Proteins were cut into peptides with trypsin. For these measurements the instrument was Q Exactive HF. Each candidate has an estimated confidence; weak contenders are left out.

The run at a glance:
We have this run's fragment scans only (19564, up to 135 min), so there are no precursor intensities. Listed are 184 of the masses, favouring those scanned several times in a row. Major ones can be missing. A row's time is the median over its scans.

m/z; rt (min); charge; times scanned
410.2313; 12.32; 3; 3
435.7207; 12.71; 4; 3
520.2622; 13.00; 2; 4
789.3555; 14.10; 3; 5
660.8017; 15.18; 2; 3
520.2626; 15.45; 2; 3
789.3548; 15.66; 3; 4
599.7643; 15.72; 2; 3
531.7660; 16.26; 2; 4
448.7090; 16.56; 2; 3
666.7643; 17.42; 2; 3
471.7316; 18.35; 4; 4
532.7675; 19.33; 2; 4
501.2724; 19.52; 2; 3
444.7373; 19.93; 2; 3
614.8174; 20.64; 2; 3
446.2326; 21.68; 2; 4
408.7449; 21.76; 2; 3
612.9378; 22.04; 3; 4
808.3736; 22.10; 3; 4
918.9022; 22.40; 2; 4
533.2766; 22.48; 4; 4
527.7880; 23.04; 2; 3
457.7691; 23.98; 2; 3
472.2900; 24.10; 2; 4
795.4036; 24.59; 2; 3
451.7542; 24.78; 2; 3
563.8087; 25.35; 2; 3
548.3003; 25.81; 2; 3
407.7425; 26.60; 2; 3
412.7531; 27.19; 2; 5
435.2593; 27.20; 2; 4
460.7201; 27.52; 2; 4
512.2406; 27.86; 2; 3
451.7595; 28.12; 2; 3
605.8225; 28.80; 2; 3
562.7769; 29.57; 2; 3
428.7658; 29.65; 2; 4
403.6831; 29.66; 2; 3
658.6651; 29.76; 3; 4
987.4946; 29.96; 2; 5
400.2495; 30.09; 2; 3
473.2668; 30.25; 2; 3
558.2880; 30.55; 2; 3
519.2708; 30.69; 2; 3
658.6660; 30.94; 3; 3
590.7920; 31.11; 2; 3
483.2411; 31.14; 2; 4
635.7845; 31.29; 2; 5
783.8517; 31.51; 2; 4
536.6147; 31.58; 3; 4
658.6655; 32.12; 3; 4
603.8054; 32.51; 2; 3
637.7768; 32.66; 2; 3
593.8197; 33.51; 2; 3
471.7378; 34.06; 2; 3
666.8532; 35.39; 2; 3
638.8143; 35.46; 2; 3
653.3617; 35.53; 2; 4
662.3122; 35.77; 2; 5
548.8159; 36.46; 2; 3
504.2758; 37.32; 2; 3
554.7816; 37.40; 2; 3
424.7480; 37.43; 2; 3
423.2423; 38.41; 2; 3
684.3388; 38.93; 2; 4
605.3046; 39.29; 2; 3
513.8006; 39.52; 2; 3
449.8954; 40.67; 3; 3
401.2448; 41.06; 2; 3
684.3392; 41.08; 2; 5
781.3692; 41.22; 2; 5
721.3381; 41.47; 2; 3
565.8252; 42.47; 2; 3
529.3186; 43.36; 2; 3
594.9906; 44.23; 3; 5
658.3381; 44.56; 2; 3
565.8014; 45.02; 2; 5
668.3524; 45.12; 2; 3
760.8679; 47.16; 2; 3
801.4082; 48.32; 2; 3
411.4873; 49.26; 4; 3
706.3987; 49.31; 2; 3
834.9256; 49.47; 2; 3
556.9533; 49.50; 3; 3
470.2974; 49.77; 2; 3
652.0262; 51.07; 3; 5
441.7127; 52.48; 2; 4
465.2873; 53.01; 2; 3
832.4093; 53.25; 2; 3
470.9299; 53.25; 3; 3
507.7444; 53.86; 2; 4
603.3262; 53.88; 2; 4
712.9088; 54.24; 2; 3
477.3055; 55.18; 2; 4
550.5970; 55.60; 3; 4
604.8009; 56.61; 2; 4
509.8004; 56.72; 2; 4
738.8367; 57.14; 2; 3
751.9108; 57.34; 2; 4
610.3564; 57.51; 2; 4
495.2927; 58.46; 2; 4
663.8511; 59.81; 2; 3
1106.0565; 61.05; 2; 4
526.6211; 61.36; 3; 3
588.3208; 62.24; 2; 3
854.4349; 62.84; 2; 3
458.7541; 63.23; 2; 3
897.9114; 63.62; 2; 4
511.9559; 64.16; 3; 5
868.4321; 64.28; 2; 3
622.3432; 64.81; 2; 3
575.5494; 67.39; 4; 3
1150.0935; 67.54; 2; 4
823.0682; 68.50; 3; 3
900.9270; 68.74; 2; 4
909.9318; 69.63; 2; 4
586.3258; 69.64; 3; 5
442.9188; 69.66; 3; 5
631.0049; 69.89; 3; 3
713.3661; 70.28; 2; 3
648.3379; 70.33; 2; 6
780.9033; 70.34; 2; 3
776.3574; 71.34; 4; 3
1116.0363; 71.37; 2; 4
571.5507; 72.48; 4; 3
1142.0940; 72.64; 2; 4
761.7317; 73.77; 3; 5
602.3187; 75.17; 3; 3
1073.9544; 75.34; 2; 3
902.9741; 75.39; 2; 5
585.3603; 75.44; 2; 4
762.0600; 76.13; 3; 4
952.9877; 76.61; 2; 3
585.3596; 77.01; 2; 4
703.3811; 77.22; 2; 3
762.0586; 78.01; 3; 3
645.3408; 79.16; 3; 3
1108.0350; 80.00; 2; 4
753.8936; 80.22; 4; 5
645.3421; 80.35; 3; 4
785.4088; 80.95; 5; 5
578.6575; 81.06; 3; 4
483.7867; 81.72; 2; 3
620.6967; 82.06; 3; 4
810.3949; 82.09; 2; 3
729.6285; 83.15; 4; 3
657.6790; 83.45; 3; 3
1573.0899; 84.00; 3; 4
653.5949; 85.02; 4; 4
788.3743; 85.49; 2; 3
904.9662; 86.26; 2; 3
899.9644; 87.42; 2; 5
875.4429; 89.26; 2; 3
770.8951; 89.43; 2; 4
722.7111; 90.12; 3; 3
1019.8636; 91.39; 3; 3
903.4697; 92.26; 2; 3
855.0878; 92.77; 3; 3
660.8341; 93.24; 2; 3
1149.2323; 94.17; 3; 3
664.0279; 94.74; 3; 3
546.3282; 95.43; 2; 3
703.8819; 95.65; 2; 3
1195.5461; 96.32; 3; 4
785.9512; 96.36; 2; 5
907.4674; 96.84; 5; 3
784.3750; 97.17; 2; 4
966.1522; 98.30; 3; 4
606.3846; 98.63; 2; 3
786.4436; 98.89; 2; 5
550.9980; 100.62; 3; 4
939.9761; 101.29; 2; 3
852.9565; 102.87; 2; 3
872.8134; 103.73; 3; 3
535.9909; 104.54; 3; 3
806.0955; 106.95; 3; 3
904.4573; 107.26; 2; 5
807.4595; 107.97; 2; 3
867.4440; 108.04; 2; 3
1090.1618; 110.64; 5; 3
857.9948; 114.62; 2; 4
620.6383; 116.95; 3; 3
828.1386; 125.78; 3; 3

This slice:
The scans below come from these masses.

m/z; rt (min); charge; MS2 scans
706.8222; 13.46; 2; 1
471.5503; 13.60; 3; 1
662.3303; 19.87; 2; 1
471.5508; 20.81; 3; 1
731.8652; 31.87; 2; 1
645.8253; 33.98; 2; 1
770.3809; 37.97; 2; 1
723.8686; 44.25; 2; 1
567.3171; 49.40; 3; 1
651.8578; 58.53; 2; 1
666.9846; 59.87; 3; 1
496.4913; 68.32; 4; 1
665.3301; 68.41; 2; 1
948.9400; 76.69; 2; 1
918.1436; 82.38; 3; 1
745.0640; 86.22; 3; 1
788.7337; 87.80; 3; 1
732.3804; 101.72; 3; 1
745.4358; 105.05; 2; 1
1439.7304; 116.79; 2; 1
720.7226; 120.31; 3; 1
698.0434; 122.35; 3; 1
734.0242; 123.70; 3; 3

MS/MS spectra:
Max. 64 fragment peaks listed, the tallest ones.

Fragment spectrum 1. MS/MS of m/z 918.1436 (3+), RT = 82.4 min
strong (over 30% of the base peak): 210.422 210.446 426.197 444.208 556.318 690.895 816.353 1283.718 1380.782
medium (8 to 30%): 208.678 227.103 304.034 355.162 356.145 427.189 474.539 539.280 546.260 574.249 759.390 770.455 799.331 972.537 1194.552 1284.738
Candidates:
1) SVDAAIPEEAFNQPPTLTTTLPNGIR: uncertain, 60%
Marked peaks: internal-PE at 227.10; b(4)-H2O at 355.16; internal-PEE at 356.15; b(5)-H2O at 426.20; b(5) at 444.21; b(6)-H2O at 539.28; y(5) at 556.32; internal-PEEAF at 574.25; y(13)²⁺ at 690.90; y(7) at 770.46; y(9) at 972.54; y(12) at 1283.72; y(13) at 1380.78

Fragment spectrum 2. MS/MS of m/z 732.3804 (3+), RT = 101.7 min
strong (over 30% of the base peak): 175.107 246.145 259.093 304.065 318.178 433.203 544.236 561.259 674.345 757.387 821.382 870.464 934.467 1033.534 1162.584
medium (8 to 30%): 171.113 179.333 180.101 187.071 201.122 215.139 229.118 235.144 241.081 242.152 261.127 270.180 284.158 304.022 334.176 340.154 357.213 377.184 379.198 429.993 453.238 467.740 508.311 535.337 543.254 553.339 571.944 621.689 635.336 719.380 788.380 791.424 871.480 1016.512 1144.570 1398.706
Candidates:
1) LGVSTIYGIEEVLM(+15.99)IQDNGK: secure, 99%
Marked peaks: b(2) at 171.11; internal-EV-CO at 201.12; internal-TI at 215.14; internal-EV at 229.12; internal-EE-H2O at 241.08; internal-IQ at 242.15; internal-EE at 259.09; internal-LM(+15.99) at 261.13; b(3) at 270.18; y(3) at 318.18; internal-IYG at 334.18; b(4) at 357.21; y(4) at 433.20; y(8)²⁺ at 467.74; y(5)-H2O at 543.25; y(5)-NH3 at 544.24; b(6)-H2O at 553.34; y(5) at 561.26; y(6) at 674.35; y(7)-CH4SO at 757.39; b(8) at 791.42; y(7) at 821.38; y(8)-CH4SO at 870.46; y(8) at 934.47; y(9)-NH3 at 1016.51; y(9) at 1033.53; b(11)-H2O at 1144.57; b(11) at 1162.58

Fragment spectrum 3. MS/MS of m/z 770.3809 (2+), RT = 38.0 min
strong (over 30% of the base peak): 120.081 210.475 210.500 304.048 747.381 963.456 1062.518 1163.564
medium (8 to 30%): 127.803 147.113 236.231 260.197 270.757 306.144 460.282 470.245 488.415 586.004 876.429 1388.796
Candidates:
1) FGTATVSEGTEAELK: secure, 99%
Marked peaks: imm. F at 120.08; y(1) at 147.11; y(2) at 260.20; b(3) at 306.14; y(4) at 460.28; y(7) at 747.38; y(8) at 876.43; y(9) at 963.46; y(10) at 1062.52; y(11) at 1163.56

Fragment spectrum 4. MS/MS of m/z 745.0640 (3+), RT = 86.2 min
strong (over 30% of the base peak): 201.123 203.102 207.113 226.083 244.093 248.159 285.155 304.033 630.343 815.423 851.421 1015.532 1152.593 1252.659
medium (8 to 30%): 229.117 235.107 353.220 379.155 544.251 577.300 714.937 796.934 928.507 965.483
Candidates:
1) QDLGNIDILVHSLANGPEVTK: probable, 90%
Marked peaks: internal-SL at 201.12; b(2)-H2O at 226.08; internal-DL at 229.12; b(2) at 244.09; y(2) at 248.16; internal-LGN at 285.16; y(6) at 630.34; y(15)²⁺ at 796.93; y(8) at 815.42; b(8)-H2O at 851.42; y(9) at 928.51; b(9)-NH3 at 965.48; y(10) at 1015.53; y(11) at 1152.59

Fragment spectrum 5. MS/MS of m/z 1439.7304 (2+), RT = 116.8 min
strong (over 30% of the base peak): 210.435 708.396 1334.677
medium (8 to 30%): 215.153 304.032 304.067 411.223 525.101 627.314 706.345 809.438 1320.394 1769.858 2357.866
Candidates:
1) ALFDALSQTYGYLTPELWTPTVYTK: uncertain, 60%
Marked peaks: y(3) at 411.22; internal-PELWT at 627.31; y(6) at 708.40; y(7) at 809.44; y(11) at 1334.68

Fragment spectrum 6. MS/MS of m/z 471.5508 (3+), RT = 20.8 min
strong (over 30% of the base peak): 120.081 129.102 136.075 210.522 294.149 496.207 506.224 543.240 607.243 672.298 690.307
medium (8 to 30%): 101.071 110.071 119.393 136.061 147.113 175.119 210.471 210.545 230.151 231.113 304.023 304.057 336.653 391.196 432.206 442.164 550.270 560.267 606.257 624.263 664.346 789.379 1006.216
Candidates:
1) KFDDPSVQSDM(+15.99)K: secure, 99%
Marked peaks: imm. Q at 101.07; imm. F at 120.08; y(1)-H2O at 129.10; y(1) at 147.11; y(2)-CH4SO at 230.15; y(2) at 294.15; b(6)-H2O²⁺ at 336.65; b(3) at 391.20; y(4)-CH4SO at 432.21; y(4) at 496.21; b(4) at 506.22; y(5)-CH4SO at 560.27; y(5)-H2O at 606.26; y(5)-NH3 at 607.24; y(5) at 624.26; b(6)-H2O at 672.30; b(6) at 690.31; b(7) at 789.38

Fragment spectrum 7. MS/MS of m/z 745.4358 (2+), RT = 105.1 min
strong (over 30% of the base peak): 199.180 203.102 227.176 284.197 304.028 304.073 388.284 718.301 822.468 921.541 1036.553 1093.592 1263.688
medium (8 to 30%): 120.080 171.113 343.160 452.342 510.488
Candidates:
1) LLGLGDVGGLFSTLK: probable, 90%
Marked peaks: imm. F at 120.08; internal-LG at 171.11; a(2) at 199.18; b(2) at 227.18; b(3) at 284.20; internal-GLGD at 343.16; y(8) at 822.47; y(9) at 921.54; y(10) at 1036.55; y(11) at 1093.59; y(13) at 1263.69

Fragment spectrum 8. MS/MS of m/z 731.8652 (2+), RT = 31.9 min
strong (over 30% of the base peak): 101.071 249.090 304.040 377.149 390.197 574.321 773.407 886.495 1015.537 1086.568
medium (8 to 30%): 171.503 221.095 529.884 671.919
Candidates:
1) M(+15.99)TQAELAQAINEK: secure, 99%
Marked peaks: imm. Q at 101.07; a(2) at 221.10; b(2) at 249.09; b(3) at 377.15; y(3) at 390.20; y(5) at 574.32; y(7) at 773.41; y(8) at 886.50; y(9) at 1015.54; y(10) at 1086.57

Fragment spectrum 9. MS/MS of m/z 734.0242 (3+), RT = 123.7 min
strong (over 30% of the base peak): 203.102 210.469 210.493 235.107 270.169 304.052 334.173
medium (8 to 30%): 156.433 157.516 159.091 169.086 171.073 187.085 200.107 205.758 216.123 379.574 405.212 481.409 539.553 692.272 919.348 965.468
Candidates: no reliable match

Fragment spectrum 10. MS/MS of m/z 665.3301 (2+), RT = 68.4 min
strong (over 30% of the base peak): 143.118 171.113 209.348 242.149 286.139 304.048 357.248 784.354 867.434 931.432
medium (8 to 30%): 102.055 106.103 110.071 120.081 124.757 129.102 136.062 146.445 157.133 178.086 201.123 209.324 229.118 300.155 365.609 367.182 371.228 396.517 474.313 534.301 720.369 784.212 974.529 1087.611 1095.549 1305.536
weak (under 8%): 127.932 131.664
Candidates:
1) VADLFADM(+15.99)YLR: probable, 90%
Marked peaks: imm. F at 120.08; a(2) at 143.12; b(2) at 171.11; b(3) at 286.14; internal-ADL at 300.16; y(4)-CH4SO at 534.30; y(6)-CH4SO at 720.37; y(6) at 784.35; y(7)-CH4SO at 867.43; y(7) at 931.43; y(9)-CH4SO at 1095.55

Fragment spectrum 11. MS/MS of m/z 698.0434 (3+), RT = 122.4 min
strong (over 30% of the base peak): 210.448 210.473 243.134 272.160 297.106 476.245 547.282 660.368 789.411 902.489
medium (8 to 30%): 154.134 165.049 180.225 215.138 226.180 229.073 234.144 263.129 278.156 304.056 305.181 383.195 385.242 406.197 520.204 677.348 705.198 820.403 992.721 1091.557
Candidates:
1) SAILEYLTAEVLELAGNASK: secure, 99%
Marked peaks: internal-LT at 215.14; y(2) at 234.14; internal-LE at 243.13; b(3) at 272.16; y(3) at 305.18; b(4) at 385.24; internal-LEY at 406.20; y(5) at 476.25; y(6) at 547.28; y(7) at 660.37; b(6) at 677.35; y(8) at 789.41; y(9) at 902.49; b(10) at 1091.56

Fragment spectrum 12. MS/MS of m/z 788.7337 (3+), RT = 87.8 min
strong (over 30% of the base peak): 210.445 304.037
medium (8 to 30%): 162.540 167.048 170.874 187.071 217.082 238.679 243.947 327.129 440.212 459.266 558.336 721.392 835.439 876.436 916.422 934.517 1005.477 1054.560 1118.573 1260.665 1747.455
Candidates:
1) DEGTVGEGFVIPTQVNYVGLGGR: probable, 90%
Marked peaks: a(2) at 217.08; y(5) at 459.27; y(6) at 558.34; y(7) at 721.39; y(8) at 835.44; y(9) at 934.52; y(12) at 1260.67

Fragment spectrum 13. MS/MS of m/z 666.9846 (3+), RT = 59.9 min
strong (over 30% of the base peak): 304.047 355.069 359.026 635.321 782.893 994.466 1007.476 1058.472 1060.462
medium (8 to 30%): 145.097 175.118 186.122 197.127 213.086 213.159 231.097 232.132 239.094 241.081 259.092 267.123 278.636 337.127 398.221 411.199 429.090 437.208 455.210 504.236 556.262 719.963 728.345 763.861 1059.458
Candidates:
1) EELTAFLHPEEFPHM(+15.99)R: probable, 90%
Marked peaks: y(1) at 175.12; a(2) at 231.10; b(2)-H2O at 241.08; b(2) at 259.09; y(4)²⁺ at 278.64; b(4)-H2O at 455.21; y(4) at 556.26; y(11)²⁺ at 728.35; y(12)²⁺ at 763.86; y(8)-CH4SO at 994.47; y(8) at 1058.47

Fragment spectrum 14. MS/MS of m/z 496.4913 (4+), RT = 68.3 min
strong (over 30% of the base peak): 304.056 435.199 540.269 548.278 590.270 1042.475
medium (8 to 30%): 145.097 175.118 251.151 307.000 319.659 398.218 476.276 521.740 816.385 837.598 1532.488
Relative to scan 13, this peptide measures about 16.00 Da lighter. Shared peaks include that scan's y(1). Shifted by that mass: scan 13's y(4) to 540.27, y(8) to 1042.48.
Candidates:
1) EELTAFLHPEEFPHMR: probable, 90%
Marked peaks: y(1) at 175.12; internal-LH at 251.15; internal-FLH at 398.22; y(8)²⁺ at 521.74; y(4) at 540.27; y(9)²⁺ at 590.27; y(6) at 816.39; y(8) at 1042.48

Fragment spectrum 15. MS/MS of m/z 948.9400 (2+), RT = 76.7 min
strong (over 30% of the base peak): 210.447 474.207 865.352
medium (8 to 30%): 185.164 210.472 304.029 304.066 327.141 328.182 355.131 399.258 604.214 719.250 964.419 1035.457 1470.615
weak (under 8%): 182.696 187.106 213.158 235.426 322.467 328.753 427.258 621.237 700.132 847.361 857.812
Candidates:
1) VLDVSNSFAVPFDEDDK: probable, 90%
Marked peaks: a(2) at 185.16; internal-VS at 187.11; b(2) at 213.16; b(3) at 328.18; a(4) at 399.26; b(4) at 427.26; y(8)-NH3²⁺ at 474.21; y(5)-NH3 at 604.21; y(5) at 621.24; internal-PFDEDD at 719.25; y(7)-H2O at 847.36; y(7) at 865.35; y(8) at 964.42; y(9) at 1035.46; y(13) at 1470.62

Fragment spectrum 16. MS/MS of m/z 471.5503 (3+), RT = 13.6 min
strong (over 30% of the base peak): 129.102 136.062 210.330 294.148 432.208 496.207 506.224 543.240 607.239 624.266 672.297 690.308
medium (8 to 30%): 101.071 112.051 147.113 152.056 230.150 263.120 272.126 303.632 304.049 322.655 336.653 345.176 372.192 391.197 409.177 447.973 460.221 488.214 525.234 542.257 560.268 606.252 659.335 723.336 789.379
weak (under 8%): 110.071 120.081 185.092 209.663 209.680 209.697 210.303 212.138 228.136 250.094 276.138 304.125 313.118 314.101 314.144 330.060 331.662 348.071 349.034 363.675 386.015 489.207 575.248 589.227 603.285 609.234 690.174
Same precursor as scan 6, but 7 min earlier. Recurring here: scan 6's b(3), b(4), b(6), b(7), y(1), y(2), y(4) and y(5).
Candidates:
1) KFDDPSVQSDM(+15.99)K: secure, 99%
Marked peaks: imm. Q at 101.07; imm. F at 120.08; y(1)-H2O at 129.10; y(1) at 147.11; internal-PS at 185.09; internal-VQ at 228.14; y(2)-CH4SO at 230.15; y(2)-H2O at 276.14; y(2) at 294.15; y(5)-H2O²⁺ at 303.63; y(5)-NH3²⁺ at 304.13; b(6)-H2O²⁺ at 336.65; y(3)-CH4SO at 345.18; b(3) at 391.20; y(3) at 409.18; y(4)-CH4SO at 432.21; b(4)-H2O at 488.21; y(4) at 496.21; b(4) at 506.22; y(5)-CH4SO at 560.27; y(5)-H2O at 606.25; y(5)-NH3 at 607.24; y(5) at 624.27; y(6)-CH4SO at 659.34; b(6)-H2O at 672.30; b(6) at 690.31; y(6) at 723.34; b(7) at 789.38

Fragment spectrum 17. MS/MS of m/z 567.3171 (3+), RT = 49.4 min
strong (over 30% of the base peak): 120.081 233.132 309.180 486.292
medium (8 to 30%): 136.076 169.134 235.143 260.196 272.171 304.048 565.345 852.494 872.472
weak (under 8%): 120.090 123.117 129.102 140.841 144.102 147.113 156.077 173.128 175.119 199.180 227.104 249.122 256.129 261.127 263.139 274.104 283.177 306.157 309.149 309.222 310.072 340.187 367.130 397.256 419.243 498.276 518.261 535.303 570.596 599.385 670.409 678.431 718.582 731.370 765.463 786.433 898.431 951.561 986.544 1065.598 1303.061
Candidates:
1) VYTATVNVSSIPAHLK: secure, 99%
Marked peaks: y(1)-H2O at 129.10; imm. Y at 136.08; y(1) at 147.11; a(2) at 235.14; y(2) at 260.20; b(2) at 263.14; y(5)²⁺ at 283.18; internal-PAH at 306.16; y(3) at 397.26; internal-IPAH at 419.24; b(5)-H2O at 518.26; y(5) at 565.35; y(6) at 678.43; b(7)-H2O at 731.37; y(7) at 765.46; y(8) at 852.49; y(9) at 951.56; y(10) at 1065.60

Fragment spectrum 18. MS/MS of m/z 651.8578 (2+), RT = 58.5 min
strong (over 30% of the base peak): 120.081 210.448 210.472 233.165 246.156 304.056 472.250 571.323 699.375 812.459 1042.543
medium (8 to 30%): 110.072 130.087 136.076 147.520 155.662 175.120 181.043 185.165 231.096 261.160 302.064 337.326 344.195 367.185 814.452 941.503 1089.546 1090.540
Candidates:
1) FLTEIQVPEAR: secure, 99%
Marked peaks: imm. F at 120.08; y(1) at 175.12; internal-TE at 231.10; a(2) at 233.17; y(2) at 246.16; b(2) at 261.16; b(3)-H2O at 344.20; y(4) at 472.25; y(5) at 571.32; y(6) at 699.38; y(7) at 812.46; y(8) at 941.50; y(9) at 1042.54

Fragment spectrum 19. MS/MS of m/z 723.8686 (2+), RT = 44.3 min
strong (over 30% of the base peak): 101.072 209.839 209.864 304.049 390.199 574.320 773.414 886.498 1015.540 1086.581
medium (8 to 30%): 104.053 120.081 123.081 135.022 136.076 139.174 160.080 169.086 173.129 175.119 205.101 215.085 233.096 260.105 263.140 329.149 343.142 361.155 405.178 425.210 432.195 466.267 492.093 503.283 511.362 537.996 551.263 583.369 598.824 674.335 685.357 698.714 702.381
Against scan 8, this peptide measures about 15.99 Da lighter. Recurring here: that scan's y(3), y(5), y(7), y(8), y(9) and y(10). Shifted by that mass: that scan's b(2) to 233.10, b(3) to 361.16.
Candidates:
1) MTQAELAQAINEK: secure, 99%
Marked peaks: imm. Q at 101.07; imm. M at 104.05; a(2) at 205.10; b(2)-H2O at 215.09; b(2) at 233.10; internal-QAE at 329.15; b(3)-H2O at 343.14; b(3) at 361.16; y(3) at 390.20; b(4) at 432.20; y(4) at 503.28; y(5) at 574.32; y(11)-H2O²⁺ at 598.82; y(6)-NH3 at 685.36; y(6) at 702.38; y(7) at 773.41; y(8) at 886.50; y(9) at 1015.54; y(10) at 1086.58

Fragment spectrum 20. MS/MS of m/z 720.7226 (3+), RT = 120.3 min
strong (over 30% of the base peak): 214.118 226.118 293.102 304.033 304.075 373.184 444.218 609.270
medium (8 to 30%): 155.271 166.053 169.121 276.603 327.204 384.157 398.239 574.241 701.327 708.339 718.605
Candidates:
1) VNIAIQTIMNQLIVPQFAM(+15.99): probable, 90%
Marked peaks: y(1) at 166.05; b(2) at 214.12; internal-PQ at 226.12; b(3) at 327.20; internal-PQF at 373.18; y(3) at 384.16; b(4) at 398.24; y(5) at 609.27; y(6) at 708.34

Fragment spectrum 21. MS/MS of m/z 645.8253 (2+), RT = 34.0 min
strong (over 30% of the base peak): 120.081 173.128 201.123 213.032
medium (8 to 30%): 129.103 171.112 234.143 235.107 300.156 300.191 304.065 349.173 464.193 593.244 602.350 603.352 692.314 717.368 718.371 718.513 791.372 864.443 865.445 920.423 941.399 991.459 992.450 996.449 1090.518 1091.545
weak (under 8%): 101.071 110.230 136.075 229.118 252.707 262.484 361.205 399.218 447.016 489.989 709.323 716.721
Candidates:
1) TVVAEVVEDDSK: secure, 99%
Marked peaks: y(1)-H2O at 129.10; internal-VA at 171.11; a(2) at 173.13; b(2) at 201.12; internal-EV at 229.12; y(2) at 234.14; internal-VAE at 300.16; b(3) at 300.19; y(3) at 349.17; y(4) at 464.19; y(5) at 593.24; y(6) at 692.31; y(7) at 791.37; y(8) at 920.42; y(9) at 991.46; y(10) at 1090.52

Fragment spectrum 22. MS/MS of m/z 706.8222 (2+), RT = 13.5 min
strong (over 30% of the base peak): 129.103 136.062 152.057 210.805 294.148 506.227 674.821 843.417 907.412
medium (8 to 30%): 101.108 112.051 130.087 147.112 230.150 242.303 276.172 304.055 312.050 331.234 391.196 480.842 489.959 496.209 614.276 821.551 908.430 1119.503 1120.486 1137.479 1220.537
Same neutral mass as scan 6, in a different charge state, but 7 min earlier. Shared peaks include scan 6's b(3), b(4), y(1), y(2) and y(4).
Candidates:
1) KFDDPSVQSDM(+15.99)K: secure, 99%
Marked peaks: a(1) at 101.11; y(1)-H2O at 129.10; y(1)-NH3 at 130.09; y(1) at 147.11; y(2)-CH4SO at 230.15; b(2) at 276.17; y(2) at 294.15; b(3) at 391.20; y(4) at 496.21; b(4) at 506.23; internal-PSVQSD at 614.28; precursor-CH4SO²⁺ at 674.82; y(8) at 907.41; b(10) at 1119.50; y(10) at 1137.48

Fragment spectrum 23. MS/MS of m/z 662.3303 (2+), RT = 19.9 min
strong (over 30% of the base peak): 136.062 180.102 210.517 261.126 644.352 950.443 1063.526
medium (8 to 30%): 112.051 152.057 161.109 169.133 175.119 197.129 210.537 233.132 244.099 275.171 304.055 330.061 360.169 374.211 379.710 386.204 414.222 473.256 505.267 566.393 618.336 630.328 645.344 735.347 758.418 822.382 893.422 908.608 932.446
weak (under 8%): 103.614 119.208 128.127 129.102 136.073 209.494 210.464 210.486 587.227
Candidates:
1) IM(+15.99)IGASTETEQK: probable, 90%
Marked peaks: y(1)-H2O at 129.10; b(2)-CH4SO at 197.13; a(2) at 233.13; b(2) at 261.13; y(2) at 275.17; b(3) at 374.21; y(3)-H2O at 386.20; y(4) at 505.27; precursor-CH4SO²⁺ at 630.33; y(6) at 735.35; y(7) at 822.38; y(8) at 893.42; y(9) at 950.44; y(10) at 1063.53

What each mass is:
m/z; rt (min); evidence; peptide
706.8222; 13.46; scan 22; KFDDPSVQSDM(+15.99)K
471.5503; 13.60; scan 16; KFDDPSVQSDM(+15.99)K
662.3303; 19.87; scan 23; IM(+15.99)IGASTETEQK
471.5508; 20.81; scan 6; KFDDPSVQSDM(+15.99)K
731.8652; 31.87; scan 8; M(+15.99)TQAELAQAINEK
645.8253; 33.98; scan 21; TVVAEVVEDDSK
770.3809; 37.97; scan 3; FGTATVSEGTEAELK
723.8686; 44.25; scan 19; MTQAELAQAINEK
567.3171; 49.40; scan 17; VYTATVNVSSIPAHLK
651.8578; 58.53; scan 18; FLTEIQVPEAR
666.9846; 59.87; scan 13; EELTAFLHPEEFPHM(+15.99)R
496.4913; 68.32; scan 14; EELTAFLHPEEFPHMR
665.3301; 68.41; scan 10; VADLFADM(+15.99)YLR
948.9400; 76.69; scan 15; VLDVSNSFAVPFDEDDK
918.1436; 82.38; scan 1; SVDAAIPEEAFNQPPTLTTTLPNGIR (uncertain)
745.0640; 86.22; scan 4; QDLGNIDILVHSLANGPEVTK
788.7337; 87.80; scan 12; DEGTVGEGFVIPTQVNYVGLGGR
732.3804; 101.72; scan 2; LGVSTIYGIEEVLM(+15.99)IQDNGK
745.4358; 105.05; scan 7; LLGLGDVGGLFSTLK
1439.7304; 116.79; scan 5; ALFDALSQTYGYLTPELWTPTVYTK (uncertain)
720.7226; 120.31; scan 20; VNIAIQTIMNQLIVPQFAM(+15.99)
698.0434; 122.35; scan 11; SAILEYLTAEVLELAGNASK
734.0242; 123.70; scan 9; unlabelled